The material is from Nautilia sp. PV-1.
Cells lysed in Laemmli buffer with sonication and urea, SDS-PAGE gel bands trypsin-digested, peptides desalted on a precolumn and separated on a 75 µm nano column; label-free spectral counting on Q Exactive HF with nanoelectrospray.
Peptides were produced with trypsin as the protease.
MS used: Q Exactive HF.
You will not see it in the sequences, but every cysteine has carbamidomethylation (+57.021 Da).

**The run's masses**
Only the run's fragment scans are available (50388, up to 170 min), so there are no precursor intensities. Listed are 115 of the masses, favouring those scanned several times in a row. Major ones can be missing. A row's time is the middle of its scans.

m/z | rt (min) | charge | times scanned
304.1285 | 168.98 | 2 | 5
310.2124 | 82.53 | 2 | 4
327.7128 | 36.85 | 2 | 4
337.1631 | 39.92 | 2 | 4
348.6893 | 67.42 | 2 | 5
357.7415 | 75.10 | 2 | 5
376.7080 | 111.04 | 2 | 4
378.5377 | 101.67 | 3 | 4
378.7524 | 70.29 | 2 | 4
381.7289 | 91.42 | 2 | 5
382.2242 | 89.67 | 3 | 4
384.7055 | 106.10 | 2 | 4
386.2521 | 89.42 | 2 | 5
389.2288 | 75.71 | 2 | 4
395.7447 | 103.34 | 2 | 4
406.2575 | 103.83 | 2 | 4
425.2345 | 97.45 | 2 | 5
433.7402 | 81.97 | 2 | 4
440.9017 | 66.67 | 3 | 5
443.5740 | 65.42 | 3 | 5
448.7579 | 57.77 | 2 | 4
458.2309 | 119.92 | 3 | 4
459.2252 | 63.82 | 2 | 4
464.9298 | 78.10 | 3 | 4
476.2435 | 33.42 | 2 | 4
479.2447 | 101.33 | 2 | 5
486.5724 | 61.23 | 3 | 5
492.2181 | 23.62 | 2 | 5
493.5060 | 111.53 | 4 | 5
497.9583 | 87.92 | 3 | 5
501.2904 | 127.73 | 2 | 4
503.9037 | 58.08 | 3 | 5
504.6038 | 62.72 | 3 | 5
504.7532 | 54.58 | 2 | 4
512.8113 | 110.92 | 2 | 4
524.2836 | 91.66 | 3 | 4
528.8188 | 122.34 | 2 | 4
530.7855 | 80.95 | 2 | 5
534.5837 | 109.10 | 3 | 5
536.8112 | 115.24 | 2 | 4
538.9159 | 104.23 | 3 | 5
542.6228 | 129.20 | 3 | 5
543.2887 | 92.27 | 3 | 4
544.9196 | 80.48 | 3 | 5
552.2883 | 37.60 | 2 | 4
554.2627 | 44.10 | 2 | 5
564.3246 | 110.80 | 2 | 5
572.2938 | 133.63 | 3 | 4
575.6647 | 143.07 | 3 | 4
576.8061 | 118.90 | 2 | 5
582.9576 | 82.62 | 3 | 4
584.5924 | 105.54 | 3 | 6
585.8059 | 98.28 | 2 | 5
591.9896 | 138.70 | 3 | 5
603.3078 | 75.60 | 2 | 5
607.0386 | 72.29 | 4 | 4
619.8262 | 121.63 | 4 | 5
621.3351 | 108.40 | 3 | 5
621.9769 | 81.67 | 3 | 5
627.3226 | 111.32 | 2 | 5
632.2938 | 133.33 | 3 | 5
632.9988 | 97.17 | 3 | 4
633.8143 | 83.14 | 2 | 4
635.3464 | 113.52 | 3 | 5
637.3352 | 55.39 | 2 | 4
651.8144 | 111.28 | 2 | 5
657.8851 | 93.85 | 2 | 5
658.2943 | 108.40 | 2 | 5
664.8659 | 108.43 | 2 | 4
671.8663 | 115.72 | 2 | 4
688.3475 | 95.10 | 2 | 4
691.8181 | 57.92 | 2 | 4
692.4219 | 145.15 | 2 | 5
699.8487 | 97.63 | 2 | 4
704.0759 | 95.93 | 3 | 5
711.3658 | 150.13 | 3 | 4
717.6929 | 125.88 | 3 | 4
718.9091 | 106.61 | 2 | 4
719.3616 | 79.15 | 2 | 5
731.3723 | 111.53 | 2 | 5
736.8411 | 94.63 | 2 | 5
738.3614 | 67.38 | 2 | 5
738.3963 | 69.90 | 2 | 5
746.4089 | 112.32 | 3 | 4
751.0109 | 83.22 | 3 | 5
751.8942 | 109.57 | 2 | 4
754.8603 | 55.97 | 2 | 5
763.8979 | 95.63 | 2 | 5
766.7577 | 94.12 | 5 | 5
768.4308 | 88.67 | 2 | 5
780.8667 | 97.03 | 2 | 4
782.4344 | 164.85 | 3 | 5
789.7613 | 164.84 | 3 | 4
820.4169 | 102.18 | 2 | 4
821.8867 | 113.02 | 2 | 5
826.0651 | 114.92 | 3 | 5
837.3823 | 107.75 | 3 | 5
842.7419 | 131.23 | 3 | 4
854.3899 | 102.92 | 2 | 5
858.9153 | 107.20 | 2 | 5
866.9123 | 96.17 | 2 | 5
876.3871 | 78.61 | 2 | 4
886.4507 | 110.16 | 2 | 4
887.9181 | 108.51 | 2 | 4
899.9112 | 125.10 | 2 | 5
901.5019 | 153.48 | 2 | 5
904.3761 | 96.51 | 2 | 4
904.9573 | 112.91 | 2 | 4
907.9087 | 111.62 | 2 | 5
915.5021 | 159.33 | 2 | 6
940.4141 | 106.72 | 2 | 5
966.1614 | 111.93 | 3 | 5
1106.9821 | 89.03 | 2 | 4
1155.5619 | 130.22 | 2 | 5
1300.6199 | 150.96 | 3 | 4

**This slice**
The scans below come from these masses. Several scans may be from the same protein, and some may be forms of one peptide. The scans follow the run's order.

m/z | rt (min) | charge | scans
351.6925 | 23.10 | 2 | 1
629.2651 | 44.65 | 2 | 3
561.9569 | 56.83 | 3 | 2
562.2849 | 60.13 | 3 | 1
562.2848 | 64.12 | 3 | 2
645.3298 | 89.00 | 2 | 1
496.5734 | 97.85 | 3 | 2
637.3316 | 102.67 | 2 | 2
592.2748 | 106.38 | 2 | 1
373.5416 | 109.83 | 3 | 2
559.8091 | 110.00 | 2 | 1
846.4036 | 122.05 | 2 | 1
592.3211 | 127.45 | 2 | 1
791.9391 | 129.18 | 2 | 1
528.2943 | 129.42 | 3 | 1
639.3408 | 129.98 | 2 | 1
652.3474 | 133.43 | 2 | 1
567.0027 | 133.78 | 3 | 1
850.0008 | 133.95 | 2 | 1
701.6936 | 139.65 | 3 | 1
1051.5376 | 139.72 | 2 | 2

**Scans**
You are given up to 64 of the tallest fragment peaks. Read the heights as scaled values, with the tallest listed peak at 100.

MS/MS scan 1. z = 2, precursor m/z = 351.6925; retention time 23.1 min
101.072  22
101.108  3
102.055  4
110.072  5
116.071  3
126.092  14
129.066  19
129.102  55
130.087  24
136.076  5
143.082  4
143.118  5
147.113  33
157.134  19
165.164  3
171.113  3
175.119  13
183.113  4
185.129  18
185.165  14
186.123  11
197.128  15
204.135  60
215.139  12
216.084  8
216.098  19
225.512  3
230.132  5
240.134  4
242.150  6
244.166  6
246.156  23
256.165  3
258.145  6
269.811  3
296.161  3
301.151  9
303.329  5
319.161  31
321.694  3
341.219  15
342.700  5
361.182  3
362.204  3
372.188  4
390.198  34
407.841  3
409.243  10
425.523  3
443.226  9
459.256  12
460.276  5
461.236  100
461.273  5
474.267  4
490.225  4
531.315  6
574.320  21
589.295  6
Peak annotations:
| m/z | ion |
|---|---|
| 147.113 | y1 +K |
| 204.135 | y2 +G |
| 319.161 | y3 +D |
| 390.198 | y4 +A |
| 461.236 | y5 +A |
| 574.320 | y6 +I |
| 129.066 | b2 +GA |
| 242.150 | b3 +I |
| 129.102 | y1-H2O |
| 130.087 | y1-NH3 |
| 186.123 | y2-H2O |
| 301.151 | y3-H2O |
| 372.188 | y4-H2O |
| 443.226 | y5-H2O |
| 101.072 | a2 |
| 143.082 | internal AA |
| 157.134 | internal AI-CO |
| 185.129 | internal AI |
| 256.165 | internal AIA |
| 101.108 | Imm-K |
Likeliest peptide: GAIAADGK
Confidence: very strong, 99%
Other candidates: none
Protein: glutamate synthase (NADPH) (NAMH_1569, B9L6G9, Nautilia profundicola)

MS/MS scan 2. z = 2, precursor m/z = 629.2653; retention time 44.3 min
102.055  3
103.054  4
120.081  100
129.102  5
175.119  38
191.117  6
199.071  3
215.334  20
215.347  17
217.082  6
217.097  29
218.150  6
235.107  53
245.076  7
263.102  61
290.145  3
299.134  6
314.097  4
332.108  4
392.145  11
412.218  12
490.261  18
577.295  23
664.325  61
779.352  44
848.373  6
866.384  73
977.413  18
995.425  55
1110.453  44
Peak annotations:
| m/z | ion |
|---|---|
| 175.119 | y1 +R |
| 290.145 | y2 +D |
| 490.261 | y4 +SL |
| 577.295 | y5 +S |
| 664.325 | y6 +S |
| 779.352 | y7 +D |
| 866.384 | y8 +S |
| 995.425 | y9 +E |
| 1110.453 | y10 +D |
| 263.102 | b2 +FD |
| 392.145 | b3 +E |
| 848.373 | y8-H2O |
| 977.413 | y9-H2O |
| 235.107 | a2 |
| 199.071 | internal ES-H2O |
| 217.082 | internal ES |
| 245.076 | internal DE |
| 314.097 | internal DES-H2O |
| 332.108 | internal DES |
| 102.055 | Imm-E |
| 120.081 | Imm-F |
Likeliest peptide: FDESDSSSLDR
Confidence: very strong, 99%
Other candidates: none
Protein: glutamate synthase (NADPH) (NAMH_1569, B9L6G9, Nautilia profundicola)

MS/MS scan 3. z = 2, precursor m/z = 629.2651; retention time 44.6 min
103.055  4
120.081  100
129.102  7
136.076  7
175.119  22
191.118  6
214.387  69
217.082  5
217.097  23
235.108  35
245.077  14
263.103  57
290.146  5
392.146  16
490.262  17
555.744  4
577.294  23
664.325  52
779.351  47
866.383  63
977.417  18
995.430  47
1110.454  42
Same precursor as scan 2 and at about the same time. The peaks in common include that scan's y2, y4, y5, y6, y7, y8, y9 and y10.
Peak annotations:
| m/z | ion |
|---|---|
| 175.119 | y1 +R |
| 290.146 | y2 +D |
| 490.262 | y4 +SL |
| 577.294 | y5 +S |
| 664.325 | y6 +S |
| 779.351 | y7 +D |
| 866.383 | y8 +S |
| 995.430 | y9 +E |
| 1110.454 | y10 +D |
| 263.103 | b2 +FD |
| 392.146 | b3 +E |
| 977.417 | y9-H2O |
| 235.108 | a2 |
| 217.082 | internal ES |
| 245.077 | internal DE |
| 120.081 | Imm-F |
Likeliest peptide: FDESDSSSLDR
Confidence: very strong, 99%
Other candidates: none
Protein: glutamate synthase (NADPH) (NAMH_1569, B9L6G9, Nautilia profundicola)

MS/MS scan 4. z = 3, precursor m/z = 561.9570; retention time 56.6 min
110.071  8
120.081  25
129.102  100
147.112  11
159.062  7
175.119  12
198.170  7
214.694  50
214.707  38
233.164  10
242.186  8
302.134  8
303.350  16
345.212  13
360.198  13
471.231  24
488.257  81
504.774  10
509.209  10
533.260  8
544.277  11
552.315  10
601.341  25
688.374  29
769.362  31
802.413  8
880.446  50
Peak annotations:
| m/z | ion |
|---|---|
| 175.119 | y1 +R |
| 360.198 | y3 +AN |
| 488.257 | y4 +Q |
| 601.341 | y5 +I |
| 688.374 | y6 +S |
| 802.413 | y7 +N |
| 769.362 | b7 |
| 471.231 | y4-NH3 |
| 533.260 | b10-H2O++ |
| 233.164 | a2 |
| 110.071 | Imm-H |
| 120.081 | Imm-F |
Likeliest peptide: FIAHNGEINSIQANR
Confidence: very strong, 99%
Other candidates: none
Protein: glutamate synthase (NADPH) (NAMH_1569, B9L6G9, Nautilia profundicola)

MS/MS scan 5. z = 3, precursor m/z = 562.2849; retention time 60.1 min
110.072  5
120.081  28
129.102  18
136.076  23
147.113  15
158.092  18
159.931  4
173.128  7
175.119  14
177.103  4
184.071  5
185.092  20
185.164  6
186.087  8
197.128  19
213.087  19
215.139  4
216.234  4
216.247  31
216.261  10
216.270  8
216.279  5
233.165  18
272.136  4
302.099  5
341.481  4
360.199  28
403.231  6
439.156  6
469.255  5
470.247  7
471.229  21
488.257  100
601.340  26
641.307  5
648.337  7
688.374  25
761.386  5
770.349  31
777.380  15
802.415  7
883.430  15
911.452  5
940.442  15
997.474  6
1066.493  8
Compared with scan 4, this peptide measures about 0.98 Da heavier. Recurring here: scan 4's y1, y3, y4, y5, y6 and y7. Moved by the same mass: scan 4's b7 to 770.349.
Peak annotations:
| m/z | ion |
|---|---|
| 175.119 | y1 +R |
| 360.199 | y3 +AN |
| 488.257 | y4 +Q |
| 601.340 | y5 +I |
| 688.374 | y6 +S |
| 802.415 | y7 +N |
| 469.255 | b4 |
| 641.307 | b6 +N[+0.9840]G |
| 770.349 | b7 +E |
| 883.430 | b8 +I |
| 997.474 | b9 +N |
| 158.092 | y1-NH3 |
| 272.136 | y2-NH3 |
| 470.247 | y4-H2O |
| 471.229 | y4-NH3 |
| 1066.493 | b10-H2O |
| 233.165 | a2 |
| 186.087 | internal AN |
| 302.099 | internal N[+0.9840]GE |
| 439.156 | internal HN[+0.9840]GE |
| 110.072 | Imm-H |
| 120.081 | Imm-F |
Likeliest peptide: FIAHN[+0.9840]GEINSIQANR
Confidence: strong, 95%
Other candidates: none
Protein: glutamate synthase (NADPH) (NAMH_1569, B9L6G9, Nautilia profundicola)

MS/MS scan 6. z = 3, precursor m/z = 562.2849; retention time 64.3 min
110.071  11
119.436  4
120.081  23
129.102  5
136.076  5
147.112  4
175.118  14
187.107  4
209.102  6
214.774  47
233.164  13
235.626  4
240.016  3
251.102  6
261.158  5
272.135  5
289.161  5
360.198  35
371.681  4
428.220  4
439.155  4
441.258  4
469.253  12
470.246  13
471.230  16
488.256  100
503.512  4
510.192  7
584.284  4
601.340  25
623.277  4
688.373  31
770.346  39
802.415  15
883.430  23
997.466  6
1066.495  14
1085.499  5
Same precursor as scan 5, but 4 min later. The peaks in common include that scan's b8, b9, y1, y3, y4, y5, y6 and y7.
Peak annotations:
| m/z | ion |
|---|---|
| 175.118 | y1 +R |
| 289.161 | y2 +N |
| 360.198 | y3 +A |
| 488.256 | y4 +Q |
| 601.340 | y5 +I |
| 688.373 | y6 +S |
| 802.415 | y7 +N |
| 261.158 | b2 +FI |
| 469.253 | b4 +AH |
| 584.284 | b5 +N[+0.9840] |
| 770.346 | b7 +GE |
| 883.430 | b8 +I |
| 997.466 | b9 +N |
| 272.135 | y2-NH3 |
| 470.246 | y4-H2O |
| 471.230 | y4-NH3 |
| 1066.495 | b10-H2O |
| 233.164 | a2 |
| 441.258 | a4 |
| 209.102 | internal AH |
| 439.155 | internal HN[+0.9840]GE |
| 110.071 | Imm-H |
| 120.081 | Imm-F |
Likeliest peptide: FIAHN[+0.9840]GEINSIQANR
Confidence: very strong, 98%
Other candidates: none
Protein: glutamate synthase (NADPH) (NAMH_1569, B9L6G9, Nautilia profundicola)

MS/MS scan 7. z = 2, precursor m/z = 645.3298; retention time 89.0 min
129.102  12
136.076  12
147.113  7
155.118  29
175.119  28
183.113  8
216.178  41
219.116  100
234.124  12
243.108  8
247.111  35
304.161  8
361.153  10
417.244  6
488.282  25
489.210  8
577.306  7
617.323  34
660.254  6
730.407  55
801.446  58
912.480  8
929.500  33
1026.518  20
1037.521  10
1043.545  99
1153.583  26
Peak annotations:
| m/z | ion |
|---|---|
| 175.119 | y1 +R |
| 304.161 | y2 +E |
| 417.244 | y3 +L |
| 488.282 | y4 +A |
| 617.323 | y5 +E |
| 730.407 | y6 +L |
| 801.446 | y7 +A |
| 929.500 | y8 +Q |
| 1043.545 | y9 +N |
| 247.111 | b2 +M[+15.9949]V |
| 361.153 | b3 +N |
| 489.210 | b4 +Q |
| 912.480 | y8-NH3 |
| 1026.518 | y9-NH3 |
| 183.113 | b2-CH4SO |
| 219.116 | a2 |
| 243.108 | internal NQ |
Likeliest peptide: M[+15.9949]VNQALEALER
Confidence: very strong, 99%
Other candidates: none
Protein: glutamate synthase (NADPH) (NAMH_1569, B9L6G9, Nautilia profundicola)

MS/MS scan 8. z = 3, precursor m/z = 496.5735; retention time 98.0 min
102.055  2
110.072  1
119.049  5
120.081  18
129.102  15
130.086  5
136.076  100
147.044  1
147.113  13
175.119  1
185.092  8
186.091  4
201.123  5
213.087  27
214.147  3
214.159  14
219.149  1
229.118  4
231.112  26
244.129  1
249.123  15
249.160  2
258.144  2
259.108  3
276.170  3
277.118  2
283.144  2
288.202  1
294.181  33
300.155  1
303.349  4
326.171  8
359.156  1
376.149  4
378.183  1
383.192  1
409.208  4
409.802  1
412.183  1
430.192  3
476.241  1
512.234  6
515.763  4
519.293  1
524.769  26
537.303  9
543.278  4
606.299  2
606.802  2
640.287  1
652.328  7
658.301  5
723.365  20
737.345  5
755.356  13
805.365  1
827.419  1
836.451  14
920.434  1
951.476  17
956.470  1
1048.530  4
Peak annotations:
| m/z | ion |
|---|---|
| 147.113 | y1 +K |
| 294.181 | y2 +F |
| 409.208 | y3 +D |
| 537.303 | y4 +K |
| 652.328 | y5 +D |
| 723.365 | y6 +A |
| 836.451 | y7 +L |
| 951.476 | y8 +D |
| 476.241 | y8++ |
| 1048.530 | y9 +P |
| 524.769 | y9++ |
| 606.299 | y10++ +Y |
| 277.118 | b2 +EF |
| 129.102 | y1-H2O |
| 130.086 | y1-NH3 |
| 276.170 | y2-H2O |
| 519.293 | y4-H2O |
| 515.763 | y9-H2O++ |
| 259.108 | b2-H2O |
| 102.055 | a1 |
| 249.123 | a2 |
| 412.183 | a3 |
| 185.092 | internal PD-CO |
| 201.123 | internal DL-CO |
| 213.087 | internal PD |
| 229.118 | internal DL |
| 244.129 | internal DK |
| 300.155 | internal DLA |
| 326.171 | internal PDL |
| 359.156 | internal DKD |
| 376.149 | internal YPD |
| 430.192 | internal ADKD |
| 512.234 | internal PDLAD |
| 120.081 | Imm-F |
| 136.076 | Imm-Y |
| 606.802 | y10++ isotope |
Likeliest peptide: EFYPDLADKDFK
Confidence: very strong, 99%
Other candidates: none
Protein: glutamate synthase (NADPH) (NAMH_1569, B9L6G9, Nautilia profundicola)

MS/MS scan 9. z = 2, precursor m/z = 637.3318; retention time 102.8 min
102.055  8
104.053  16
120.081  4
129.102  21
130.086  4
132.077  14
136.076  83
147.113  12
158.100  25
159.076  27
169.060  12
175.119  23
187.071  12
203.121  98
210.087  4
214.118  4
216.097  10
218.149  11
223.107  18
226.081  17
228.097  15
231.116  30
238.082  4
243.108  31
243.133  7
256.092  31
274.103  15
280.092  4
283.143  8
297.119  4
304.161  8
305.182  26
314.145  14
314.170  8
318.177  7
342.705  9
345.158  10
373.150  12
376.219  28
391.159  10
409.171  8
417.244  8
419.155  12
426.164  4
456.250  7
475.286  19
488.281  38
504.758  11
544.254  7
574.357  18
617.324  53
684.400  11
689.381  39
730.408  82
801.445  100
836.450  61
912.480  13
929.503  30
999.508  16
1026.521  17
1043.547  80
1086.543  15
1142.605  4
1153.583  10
Against scan 7, the neutral mass is about 16.00 Da lighter. The peaks in common include scan 7's y2, y3, y4, y5, y6, y7, y8 and y9. Moved by the same mass: that scan's b2 to 231.116, b3 to 345.158.
Peak annotations:
| m/z | ion |
|---|---|
| 175.119 | y1 +R |
| 304.161 | y2 +E |
| 417.244 | y3 +L |
| 488.281 | y4 +A |
| 617.324 | y5 +E |
| 730.408 | y6 +L |
| 801.445 | y7 +A |
| 929.503 | y8 +Q |
| 1043.547 | y9 +N |
| 1142.605 | y10 +V |
| 231.116 | b2 +MV |
| 345.158 | b3 +N |
| 544.254 | b5 +QA |
| 912.480 | y8-NH3 |
| 456.250 | y8-H2O++ |
| 1026.521 | y9-NH3 |
| 203.121 | a2 |
| 214.118 | internal VN |
| 243.108 | internal NQ |
| 243.133 | internal LE |
| 314.145 | internal NQA |
| 314.170 | internal ALE |
| 102.055 | Imm-E |
| 104.053 | Imm-M |
Likeliest peptide: MVNQALEALER
Confidence: very strong, 99%
Other candidates: none
Protein: glutamate synthase (NADPH) (NAMH_1569, B9L6G9, Nautilia profundicola)

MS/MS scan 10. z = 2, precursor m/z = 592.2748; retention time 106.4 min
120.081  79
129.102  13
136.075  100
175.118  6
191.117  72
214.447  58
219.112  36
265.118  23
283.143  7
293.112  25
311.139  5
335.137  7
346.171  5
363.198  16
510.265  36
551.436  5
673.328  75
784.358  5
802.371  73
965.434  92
Peak annotations:
| m/z | ion |
|---|---|
| 175.118 | y1 +R |
| 363.198 | y3 +ST |
| 510.265 | y4 +F |
| 673.328 | y5 +Y |
| 802.371 | y6 +E |
| 965.434 | y7 +Y |
| 219.112 | b2 +AF |
| 346.171 | y3-NH3 |
| 784.358 | y6-H2O |
| 191.117 | a2 |
| 265.118 | internal YE-CO |
| 283.143 | internal FY-CO |
| 293.112 | internal YE |
| 311.139 | internal FY |
| 120.081 | Imm-F |
| 136.075 | Imm-Y |
Likeliest peptide: AFYEYFSTR
Confidence: very strong, 99%
Other candidates: none
Protein: glutamate synthase (NADPH) (NAMH_1569, B9L6G9, Nautilia profundicola)

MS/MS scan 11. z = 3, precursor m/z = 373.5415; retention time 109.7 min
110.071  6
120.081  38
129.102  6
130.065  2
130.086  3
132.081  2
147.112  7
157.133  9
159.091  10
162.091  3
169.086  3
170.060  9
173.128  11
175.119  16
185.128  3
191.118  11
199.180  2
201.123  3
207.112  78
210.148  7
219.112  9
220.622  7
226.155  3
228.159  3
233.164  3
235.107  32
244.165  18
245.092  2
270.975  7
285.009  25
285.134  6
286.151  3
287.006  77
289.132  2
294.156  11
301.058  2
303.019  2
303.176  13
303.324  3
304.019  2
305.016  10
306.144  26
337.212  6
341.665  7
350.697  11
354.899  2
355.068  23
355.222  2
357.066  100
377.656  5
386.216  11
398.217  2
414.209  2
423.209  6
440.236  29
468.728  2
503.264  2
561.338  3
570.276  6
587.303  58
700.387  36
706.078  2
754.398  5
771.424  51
Peak annotations:
| m/z | ion |
|---|---|
| 175.119 | y1 +R |
| 303.176 | y2 +Q |
| 440.236 | y3 +H |
| 220.622 | y3++ |
| 587.303 | y4 +F |
| 294.156 | y4++ |
| 700.387 | y5 +L |
| 350.697 | y5++ |
| 771.424 | y6 +A |
| 386.216 | y6++ |
| 503.264 | y8++ +SF |
| 201.123 | b2 +IS |
| 286.151 | y2-NH3 |
| 423.209 | y3-NH3 |
| 570.276 | y4-NH3 |
| 754.398 | y6-NH3 |
| 173.128 | a2 |
| 306.144 | internal SFA |
| 398.217 | internal LFH |
| 110.071 | Imm-H |
| 120.081 | Imm-F |
Likeliest peptide: ISFALFHQR
Confidence: very strong, 99%
Other candidates: none
Protein: glutamate synthase (NADPH) (NAMH_1569, B9L6G9, Nautilia profundicola)

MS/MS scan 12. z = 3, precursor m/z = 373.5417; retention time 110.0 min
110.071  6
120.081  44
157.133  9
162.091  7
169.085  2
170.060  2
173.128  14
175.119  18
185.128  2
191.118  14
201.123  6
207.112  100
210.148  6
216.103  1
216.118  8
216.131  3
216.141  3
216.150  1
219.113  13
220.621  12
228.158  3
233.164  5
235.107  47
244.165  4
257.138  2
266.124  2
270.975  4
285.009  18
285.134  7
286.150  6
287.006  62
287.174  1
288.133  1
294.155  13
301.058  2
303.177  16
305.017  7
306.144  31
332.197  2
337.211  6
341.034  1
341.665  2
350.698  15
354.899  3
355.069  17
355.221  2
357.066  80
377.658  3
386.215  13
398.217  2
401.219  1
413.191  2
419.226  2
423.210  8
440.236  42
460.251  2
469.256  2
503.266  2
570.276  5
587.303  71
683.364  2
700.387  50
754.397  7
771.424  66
The same precursor as scan 11 and at about the same time. The peaks in common include that scan's y3++, y4, y4++, y5, y5++, y6, y6++ and y8++.
Peak annotations:
| m/z | ion |
|---|---|
| 175.119 | y1 +R |
| 303.177 | y2 +Q |
| 440.236 | y3 +H |
| 220.621 | y3++ |
| 587.303 | y4 +F |
| 294.155 | y4++ |
| 700.387 | y5 +L |
| 350.698 | y5++ |
| 771.424 | y6 +A |
| 386.215 | y6++ |
| 503.266 | y8++ +SF |
| 201.123 | b2 +IS |
| 419.226 | b4 +FA |
| 286.150 | y2-NH3 |
| 423.210 | y3-NH3 |
| 570.276 | y4-NH3 |
| 683.364 | y5-NH3 |
| 754.397 | y6-NH3 |
| 401.219 | b4-H2O |
| 173.128 | a2 |
| 157.133 | internal AL-CO |
| 185.128 | internal AL |
| 191.118 | internal FA-CO |
| 207.112 | internal SF-CO |
| 219.113 | internal FA |
| 235.107 | internal SF |
| 257.138 | internal FH-CO |
| 266.124 | internal HQ |
| 285.134 | internal FH |
| 288.133 | internal SFA-H2O |
| 306.144 | internal SFA |
| 332.197 | internal FAL |
| 398.217 | internal LFH |
| 413.191 | internal FHQ |
| 469.256 | internal ALFH |
| 110.071 | Imm-H |
| 120.081 | Imm-F |
Likeliest peptide: ISFALFHQR
Confidence: very strong, 99%
Other candidates: none
Protein: glutamate synthase (NADPH) (NAMH_1569, B9L6G9, Nautilia profundicola)

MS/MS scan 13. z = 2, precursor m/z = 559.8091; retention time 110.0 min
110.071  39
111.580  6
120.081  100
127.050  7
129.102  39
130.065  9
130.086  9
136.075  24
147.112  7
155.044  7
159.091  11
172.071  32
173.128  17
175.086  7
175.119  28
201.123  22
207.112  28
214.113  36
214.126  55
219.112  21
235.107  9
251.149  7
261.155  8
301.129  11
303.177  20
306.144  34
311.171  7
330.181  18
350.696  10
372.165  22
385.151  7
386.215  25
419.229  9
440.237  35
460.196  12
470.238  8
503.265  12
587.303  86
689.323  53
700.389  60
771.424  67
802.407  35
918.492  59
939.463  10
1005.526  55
Same neutral mass as scan 12, at another charge and at about the same time. Shared peaks include scan 12's y2, y3, y4, y5, y5++, y6, y6++ and y8++.
Peak annotations:
| m/z | ion |
|---|---|
| 175.119 | y1 +R |
| 303.177 | y2 +Q |
| 440.237 | y3 +H |
| 587.303 | y4 +F |
| 700.389 | y5 +L |
| 350.696 | y5++ |
| 771.424 | y6 +A |
| 386.215 | y6++ |
| 918.492 | y7 +F |
| 1005.526 | y8 +S |
| 503.265 | y8++ |
| 201.123 | b2 +IS |
| 419.229 | b4 +FA |
| 330.181 | b3-H2O |
| 173.128 | a2 |
| 207.112 | internal SF-CO |
| 219.112 | internal FA |
| 235.107 | internal SF |
| 306.144 | internal SFA |
| 110.071 | Imm-H |
| 120.081 | Imm-F |
Likeliest peptide: ISFALFHQR
Confidence: very strong, 99%
Other candidates: none
Protein: glutamate synthase (NADPH) (NAMH_1569, B9L6G9, Nautilia profundicola)

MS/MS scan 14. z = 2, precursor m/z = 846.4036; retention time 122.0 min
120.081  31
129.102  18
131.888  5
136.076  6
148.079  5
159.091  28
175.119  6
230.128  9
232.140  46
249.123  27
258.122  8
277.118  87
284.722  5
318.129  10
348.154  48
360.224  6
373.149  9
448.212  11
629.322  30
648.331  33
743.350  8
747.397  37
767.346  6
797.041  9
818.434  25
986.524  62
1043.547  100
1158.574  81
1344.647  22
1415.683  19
Peak annotations: no assignments
Likeliest peptide: not identified

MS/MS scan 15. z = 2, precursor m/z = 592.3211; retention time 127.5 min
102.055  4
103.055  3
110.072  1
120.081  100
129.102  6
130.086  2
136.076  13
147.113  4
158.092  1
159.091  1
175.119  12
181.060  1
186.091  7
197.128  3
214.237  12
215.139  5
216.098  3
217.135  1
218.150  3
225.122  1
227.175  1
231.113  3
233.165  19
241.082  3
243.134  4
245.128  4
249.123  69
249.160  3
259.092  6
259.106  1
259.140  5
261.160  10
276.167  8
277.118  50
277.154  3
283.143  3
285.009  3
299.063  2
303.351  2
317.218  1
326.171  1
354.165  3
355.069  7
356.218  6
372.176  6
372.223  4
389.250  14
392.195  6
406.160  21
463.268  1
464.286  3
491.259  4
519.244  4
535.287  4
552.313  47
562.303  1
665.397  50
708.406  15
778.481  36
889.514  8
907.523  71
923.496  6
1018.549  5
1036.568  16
Peak annotations:
| m/z | ion |
|---|---|
| 175.119 | y1 +R |
| 276.167 | y2 +T |
| 389.250 | y3 +L |
| 552.313 | y4 +Y |
| 665.397 | y5 +L |
| 778.481 | y6 +L |
| 907.523 | y7 +E |
| 1036.568 | y8 +E |
| 277.118 | b2 +FE |
| 406.160 | b3 +E |
| 519.244 | b4 +L |
| 158.092 | y1-NH3 |
| 259.140 | y2-NH3 |
| 372.223 | y3-NH3 |
| 535.287 | y4-NH3 |
| 889.514 | y7-H2O |
| 1018.549 | y8-H2O |
| 259.106 | b2-H2O |
| 249.123 | a2 |
| 197.128 | internal LT-H2O |
| 215.139 | internal LT |
| 225.122 | internal EL-H2O |
| 227.175 | internal LL |
| 241.082 | internal EE-H2O |
| 243.134 | internal EL |
| 249.160 | internal LY-CO |
| 259.092 | internal EE |
| 277.154 | internal LY |
| 354.165 | internal EEL-H2O |
| 356.218 | internal ELL |
| 372.176 | internal EEL |
| 102.055 | Imm-E |
| 120.081 | Imm-F |
| 136.076 | Imm-Y |
Likeliest peptide: FEELLYLTR
Confidence: very strong, 99%
Other candidates: none
Protein: glutamate synthase (NADPH) (NAMH_1569, B9L6G9, Nautilia profundicola)
Probable co-eluting peptide: FLSQPFFVAK, charge 2, m/z 592.33; its peaks: y1 147.113, y2 218.150, b2 261.160, y3 317.218, y4 464.286, y6 708.406, y8 923.496

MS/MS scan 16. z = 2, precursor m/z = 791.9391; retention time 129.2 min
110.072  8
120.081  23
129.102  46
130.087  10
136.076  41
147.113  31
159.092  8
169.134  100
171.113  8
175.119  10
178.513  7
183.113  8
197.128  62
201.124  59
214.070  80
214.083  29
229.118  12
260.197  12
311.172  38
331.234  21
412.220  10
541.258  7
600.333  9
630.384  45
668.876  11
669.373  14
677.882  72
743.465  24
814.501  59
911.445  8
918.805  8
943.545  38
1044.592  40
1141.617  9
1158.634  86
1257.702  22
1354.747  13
Peak annotations:
| m/z | ion |
|---|---|
| 147.113 | y1 +K |
| 260.197 | y2 +L |
| 331.234 | y3 +A |
| 630.384 | y6 +GEL |
| 743.465 | y7 +L |
| 814.501 | y8 +A |
| 943.545 | y9 +E |
| 1044.592 | y10 +T |
| 1158.634 | y11 +N |
| 1257.702 | y12 +V |
| 1354.747 | y13 +P |
| 677.882 | y13++ |
| 229.118 | b2 +EV |
| 129.102 | y1-H2O |
| 130.087 | y1-NH3 |
| 1141.617 | y11-NH3 |
| 668.876 | y13-H2O++ |
| 669.373 | y13-NH3++ |
| 201.124 | a2 |
| 169.134 | internal VP-CO |
| 171.113 | internal LG |
| 197.128 | internal VP |
| 311.172 | internal PVN |
| 412.220 | internal PVNT |
| 541.258 | internal PVNTE |
Likeliest peptide: EVPVNTEALGELALK
Confidence: very strong, 99%
Other candidates: none
Protein: glutamate synthase (NADPH) (NAMH_1569, B9L6G9, Nautilia profundicola)

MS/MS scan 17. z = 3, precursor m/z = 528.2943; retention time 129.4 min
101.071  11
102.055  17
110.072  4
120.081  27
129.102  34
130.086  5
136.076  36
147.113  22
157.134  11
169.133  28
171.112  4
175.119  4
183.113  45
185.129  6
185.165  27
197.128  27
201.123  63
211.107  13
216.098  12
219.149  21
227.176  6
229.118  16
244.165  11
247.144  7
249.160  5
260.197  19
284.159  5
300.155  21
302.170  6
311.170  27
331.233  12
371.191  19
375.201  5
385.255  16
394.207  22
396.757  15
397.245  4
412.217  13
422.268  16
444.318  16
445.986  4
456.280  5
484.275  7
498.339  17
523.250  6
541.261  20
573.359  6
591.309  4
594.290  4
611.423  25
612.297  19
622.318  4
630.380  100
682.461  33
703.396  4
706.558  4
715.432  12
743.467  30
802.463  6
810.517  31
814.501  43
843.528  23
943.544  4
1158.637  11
Same neutral mass as scan 16, at another charge and at about the same time. The peaks in common include that scan's y1, y2, y3, y6, y7, y8, y9 and y11.
Peak annotations:
| m/z | ion |
|---|---|
| 147.113 | y1 +K |
| 260.197 | y2 +L |
| 331.233 | y3 +A |
| 444.318 | y4 +L |
| 573.359 | y5 +E |
| 630.380 | y6 +G |
| 743.467 | y7 +L |
| 814.501 | y8 +A |
| 943.544 | y9 +E |
| 1158.637 | y11 +NT |
| 229.118 | b2 +EV |
| 129.102 | y1-H2O |
| 130.086 | y1-NH3 |
| 211.107 | b2-H2O |
| 622.318 | b6-H2O |
| 102.055 | a1 |
| 201.123 | a2 |
| 300.155 | internal LGE |
| 311.170 | internal PVN |
| 371.191 | internal EALG |
| 412.217 | internal PVNT |
| 541.261 | internal PVNTE |
| 612.297 | internal PVNTEA |
Likeliest peptide: EVPVNTEALGELALK
Confidence: very strong, 99%
Other candidates: none
Protein: glutamate synthase (NADPH) (NAMH_1569, B9L6G9, Nautilia profundicola)
Probable co-eluting peptide: VFQAILPLR, charge 2, m/z 528.83; its peaks: y1 175.119, b2 247.144, b3 375.201, y3 385.255, y4 498.339, y5 611.423, y6 682.461, y7 810.517

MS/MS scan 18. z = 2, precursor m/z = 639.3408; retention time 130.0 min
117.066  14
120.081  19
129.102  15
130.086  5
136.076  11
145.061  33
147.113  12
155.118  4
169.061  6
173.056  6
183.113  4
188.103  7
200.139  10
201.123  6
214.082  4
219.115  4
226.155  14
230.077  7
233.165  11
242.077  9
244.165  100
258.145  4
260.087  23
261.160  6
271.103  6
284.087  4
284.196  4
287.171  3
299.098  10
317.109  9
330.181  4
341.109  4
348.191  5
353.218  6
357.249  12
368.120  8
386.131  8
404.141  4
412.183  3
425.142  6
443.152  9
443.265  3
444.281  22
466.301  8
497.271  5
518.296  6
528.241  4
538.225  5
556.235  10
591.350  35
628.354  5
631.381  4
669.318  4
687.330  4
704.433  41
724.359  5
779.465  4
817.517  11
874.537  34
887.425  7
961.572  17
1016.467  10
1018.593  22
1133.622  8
Peak annotations:
| m/z | ion |
|---|---|
| 147.113 | y1 +K |
| 244.165 | y2 +P |
| 357.249 | y3 +L |
| 444.281 | y4 +S |
| 591.350 | y5 +F |
| 704.433 | y6 +L |
| 817.517 | y7 +L |
| 874.537 | y8 +G |
| 961.572 | y9 +S |
| 1018.593 | y10 +G |
| 1133.622 | y11 +D |
| 145.061 | b2 +SG |
| 260.087 | b3 +D |
| 317.109 | b4 +G |
| 404.141 | b5 +S |
| 687.330 | b8 +GLL |
| 129.102 | y1-H2O |
| 130.086 | y1-NH3 |
| 226.155 | y2-H2O |
| 242.077 | b3-H2O |
| 299.098 | b4-H2O |
| 386.131 | b5-H2O |
| 443.152 | b6-H2O |
| 556.235 | b7-H2O |
| 669.318 | b8-H2O |
| 117.066 | a2 |
| 173.056 | internal GD |
| 183.113 | internal SL-H2O |
| 201.123 | internal SL |
| 230.077 | internal GDG |
| 233.165 | internal LF-CO |
| 258.145 | internal SGL |
| 261.160 | internal LF |
| 284.196 | internal GLL |
| 330.181 | internal LFS-H2O |
| 348.191 | internal LFS |
| 120.081 | Imm-F |
Likeliest peptide: SGDGSGLLFSLPK
Confidence: very strong, 99%
Other candidates: none
Protein: glutamate synthase (NADPH) (NAMH_1569, B9L6G9, Nautilia profundicola)

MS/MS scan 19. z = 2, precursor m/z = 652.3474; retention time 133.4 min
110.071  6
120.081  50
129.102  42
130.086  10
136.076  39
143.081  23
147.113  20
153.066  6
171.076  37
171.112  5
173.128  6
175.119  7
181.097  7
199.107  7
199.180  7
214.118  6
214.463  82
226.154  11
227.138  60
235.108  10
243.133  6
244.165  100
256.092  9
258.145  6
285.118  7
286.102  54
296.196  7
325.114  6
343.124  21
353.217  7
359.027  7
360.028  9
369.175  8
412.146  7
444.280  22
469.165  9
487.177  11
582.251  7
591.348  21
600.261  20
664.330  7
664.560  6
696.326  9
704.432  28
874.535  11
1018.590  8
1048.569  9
Compared with scan 18, this peptide measures about 26.01 Da heavier. Recurring here: that scan's y1, y2, y4, y5, y6, y8 and y10. Shifted by that mass: that scan's b2 to 171.076, b3 to 286.102, b4 to 343.124.
Peak annotations:
| m/z | ion |
|---|---|
| 147.113 | y1 +K |
| 244.165 | y2 +P |
| 444.280 | y4 +SL |
| 591.348 | y5 +F |
| 704.432 | y6 +L |
| 874.535 | y8 +GL |
| 1018.590 | y10 +GS |
| 171.076 | b2 +[+26.0157]-SG |
| 286.102 | b3 +D |
| 343.124 | b4 +G |
| 487.177 | b6 +SG |
| 600.261 | b7 +L |
| 129.102 | y1-H2O |
| 130.086 | y1-NH3 |
| 226.154 | y2-H2O |
| 227.138 | y2-NH3 |
| 153.066 | b2-H2O |
| 325.114 | b4-H2O |
| 412.146 | b5-H2O |
| 469.165 | b6-H2O |
| 582.251 | b7-H2O |
| 143.081 | a2 |
| 171.112 | internal GL |
| 235.108 | internal FS |
| 258.145 | internal SGL |
| 120.081 | Imm-F |
Likeliest peptide: [+26.0157]-SGDGSGLLFSLPK
Confidence: strong, 90%
Other candidates: none
Protein: glutamate synthase (NADPH) (NAMH_1569, B9L6G9, Nautilia profundicola)

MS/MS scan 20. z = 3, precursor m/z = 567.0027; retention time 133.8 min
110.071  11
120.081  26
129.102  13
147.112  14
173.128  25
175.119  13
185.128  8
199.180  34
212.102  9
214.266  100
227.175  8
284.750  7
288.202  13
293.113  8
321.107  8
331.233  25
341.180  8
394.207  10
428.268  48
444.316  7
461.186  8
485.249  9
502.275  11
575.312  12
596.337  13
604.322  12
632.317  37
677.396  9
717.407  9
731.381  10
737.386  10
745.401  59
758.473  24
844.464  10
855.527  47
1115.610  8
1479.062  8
Peak annotations:
| m/z | ion |
|---|---|
| 147.112 | y1 +K |
| 331.233 | y3 +AI |
| 444.316 | y4 +I |
| 758.473 | y7 +NSI |
| 855.527 | y8 +P |
| 428.268 | y8++ |
| 485.249 | b4 |
| 632.317 | b5 +F |
| 745.401 | b6 +I |
| 844.464 | b7 +V |
| 129.102 | y1-H2O |
| 604.322 | a5 |
| 717.407 | a6 |
| 185.128 | internal IA |
| 199.180 | internal II-CO |
| 212.102 | internal PN |
| 227.175 | internal II |
| 596.337 | internal PNSIIA |
| 110.071 | Imm-H |
| 120.081 | Imm-F |
Likeliest peptide: IYHAFIVPNSIIAIK
Confidence: very strong, 99%
Other candidates: none
Protein: glutamate synthase (NADPH) (NAMH_1569, B9L6G9, Nautilia profundicola)

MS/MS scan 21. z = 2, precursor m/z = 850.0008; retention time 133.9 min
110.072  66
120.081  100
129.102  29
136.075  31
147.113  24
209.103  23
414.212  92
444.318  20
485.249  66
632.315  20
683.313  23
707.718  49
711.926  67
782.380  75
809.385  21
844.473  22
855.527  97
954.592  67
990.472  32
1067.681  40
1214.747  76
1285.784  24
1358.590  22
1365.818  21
Same neutral mass as scan 20, at another charge and at about the same time. The peaks in common include scan 20's b4, b5, b7, y1, y4 and y8.
Peak annotations:
| m/z | ion |
|---|---|
| 147.113 | y1 +K |
| 444.318 | y4 +IAI |
| 855.527 | y8 |
| 954.592 | y9 +V |
| 1067.681 | y10 +I |
| 1214.747 | y11 +F |
| 1285.784 | y12 +A |
| 711.926 | y13++ +H |
| 414.212 | b3 +IYH |
| 485.249 | b4 +A |
| 632.315 | b5 +F |
| 844.473 | b7 +IV |
| 129.102 | y1-H2O |
| 209.103 | internal HA |
| 110.072 | Imm-H |
| 120.081 | Imm-F |
| 136.075 | Imm-Y |
Likeliest peptide: IYHAFIVPNSIIAIK
Confidence: very strong, 99%
Other candidates: none
Protein: glutamate synthase (NADPH) (NAMH_1569, B9L6G9, Nautilia profundicola)

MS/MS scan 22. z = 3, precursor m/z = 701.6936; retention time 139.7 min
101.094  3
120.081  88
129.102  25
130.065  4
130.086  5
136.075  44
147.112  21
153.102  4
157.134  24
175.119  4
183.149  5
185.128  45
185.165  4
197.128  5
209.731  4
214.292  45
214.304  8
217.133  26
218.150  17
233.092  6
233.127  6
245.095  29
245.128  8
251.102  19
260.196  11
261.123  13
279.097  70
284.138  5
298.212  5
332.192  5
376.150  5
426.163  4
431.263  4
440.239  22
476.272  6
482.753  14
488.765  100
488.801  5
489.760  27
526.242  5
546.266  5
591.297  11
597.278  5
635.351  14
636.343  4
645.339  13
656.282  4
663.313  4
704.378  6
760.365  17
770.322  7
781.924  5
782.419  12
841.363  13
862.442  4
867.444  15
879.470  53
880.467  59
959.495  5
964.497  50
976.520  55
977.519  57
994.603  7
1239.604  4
Peak annotations:
| m/z | ion |
|---|---|
| 147.112 | y1 +K |
| 260.196 | y2 +L |
| 476.272 | y4 +SE |
| 591.297 | y5 +D |
| 704.378 | y6 +L |
| 867.444 | y7 +Y |
| 964.497 | y8 +P |
| 482.753 | y8++ |
| 185.128 | b2 +AL |
| 298.212 | b3 +I |
| 129.102 | y1-H2O |
| 130.086 | y1-NH3 |
| 157.134 | a2 |
| 526.242 | internal PWQN |
| 597.278 | internal PWQNA |
| 656.282 | internal PM[+15.9949]PWQ |
| 136.075 | Imm-Y |
Likeliest peptide: ALIPM[+15.9949]PWQNAPYLDSELK selected as M+1
Confidence: very strong, 98%
Other candidates: none
Protein: glutamate synthase (NADPH) (NAMH_1569, B9L6G9, Nautilia profundicola)

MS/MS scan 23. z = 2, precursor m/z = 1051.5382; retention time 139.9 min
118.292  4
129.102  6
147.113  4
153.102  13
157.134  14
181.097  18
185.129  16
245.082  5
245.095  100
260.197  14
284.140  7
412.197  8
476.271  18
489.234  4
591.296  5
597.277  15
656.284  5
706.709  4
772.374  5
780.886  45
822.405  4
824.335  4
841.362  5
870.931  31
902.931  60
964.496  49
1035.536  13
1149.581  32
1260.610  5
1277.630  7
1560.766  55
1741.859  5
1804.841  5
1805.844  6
Peak annotations:
| m/z | ion |
|---|---|
| 147.113 | y1 +K |
| 260.197 | y2 +L |
| 476.271 | y4 +SE |
| 591.296 | y5 +D |
| 964.496 | y8 +PYL |
| 1035.536 | y9 +A |
| 1149.581 | y10 +N |
| 1277.630 | y11 +Q |
| 1560.766 | y13 +PW |
| 780.886 | y13++ |
| 1804.841 | y15 +PM[+15.9949] |
| 902.931 | y15++ |
| 185.129 | b2 +AL |
| 129.102 | y1-H2O |
| 1260.610 | y11-NH3 |
| 772.374 | y13-NH3++ |
| 870.931 | y15-CH4SO++ |
| 157.134 | a2 |
| 245.095 | internal PM[+15.9949] |
| 284.140 | internal PW |
| 412.197 | internal PWQ |
| 489.234 | internal PYLD |
| 597.277 | internal PWQNA |
| 656.284 | internal PM[+15.9949]PWQ |
| 1805.844 | y15 isotope |
Likeliest peptide: ALIPM[+15.9949]PWQNAPYLDSELK
Confidence: very strong, 99%
Other candidates: none
Protein: glutamate synthase (NADPH) (NAMH_1569, B9L6G9, Nautilia profundicola)

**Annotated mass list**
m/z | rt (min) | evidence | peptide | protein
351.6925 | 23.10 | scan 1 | GAIAADGK | glutamate synthase (NADPH) (B9L6G9)
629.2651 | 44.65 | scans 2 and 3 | FDESDSSSLDR | glutamate synthase (NADPH) (B9L6G9)
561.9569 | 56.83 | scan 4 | FIAHNGEINSIQANR | glutamate synthase (NADPH) (B9L6G9)
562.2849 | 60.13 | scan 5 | FIAHN[+0.9840]GEINSIQANR | glutamate synthase (NADPH) (B9L6G9)
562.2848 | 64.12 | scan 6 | FIAHN[+0.9840]GEINSIQANR | glutamate synthase (NADPH) (B9L6G9)
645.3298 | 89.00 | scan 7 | M[+15.9949]VNQALEALER | glutamate synthase (NADPH) (B9L6G9)
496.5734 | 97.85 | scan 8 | EFYPDLADKDFK | glutamate synthase (NADPH) (B9L6G9)
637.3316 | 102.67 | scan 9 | MVNQALEALER | glutamate synthase (NADPH) (B9L6G9)
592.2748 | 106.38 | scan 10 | AFYEYFSTR | glutamate synthase (NADPH) (B9L6G9)
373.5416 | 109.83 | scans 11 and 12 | ISFALFHQR | glutamate synthase (NADPH) (B9L6G9)
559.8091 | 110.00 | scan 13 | ISFALFHQR | glutamate synthase (NADPH) (B9L6G9)
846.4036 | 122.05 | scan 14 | unknown | -
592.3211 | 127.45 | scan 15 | FEELLYLTR | glutamate synthase (NADPH) (B9L6G9)
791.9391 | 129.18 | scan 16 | EVPVNTEALGELALK | glutamate synthase (NADPH) (B9L6G9)
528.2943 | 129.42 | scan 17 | EVPVNTEALGELALK | glutamate synthase (NADPH) (B9L6G9)
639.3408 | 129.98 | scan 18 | SGDGSGLLFSLPK | glutamate synthase (NADPH) (B9L6G9)
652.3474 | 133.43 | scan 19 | [+26.0157]-SGDGSGLLFSLPK | glutamate synthase (NADPH) (B9L6G9)
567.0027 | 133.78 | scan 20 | IYHAFIVPNSIIAIK | glutamate synthase (NADPH) (B9L6G9)
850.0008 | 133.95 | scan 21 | IYHAFIVPNSIIAIK | glutamate synthase (NADPH) (B9L6G9)
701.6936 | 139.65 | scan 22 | ALIPM[+15.9949]PWQNAPYLDSELK selected as M+1 | glutamate synthase (NADPH) (B9L6G9)
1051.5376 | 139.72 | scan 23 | ALIPM[+15.9949]PWQNAPYLDSELK | glutamate synthase (NADPH) (B9L6G9)

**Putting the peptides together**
- Scans 1, 2, 3, 4, 5, 6, 7, 8, 9, 10, 11, 12, 13, 15, 16, 17, 18, 19, 20, 21, 22 and 23: 12 peptides of glutamate synthase (NADPH) (NAMH_1569, B9L6G9, Nautilia profundicola). These scans cover residues 27-37, 42-62, 112-126, 131-145, 147-155, 190-210, 227-241, 270-280 and 298-324 of its 1458 residues.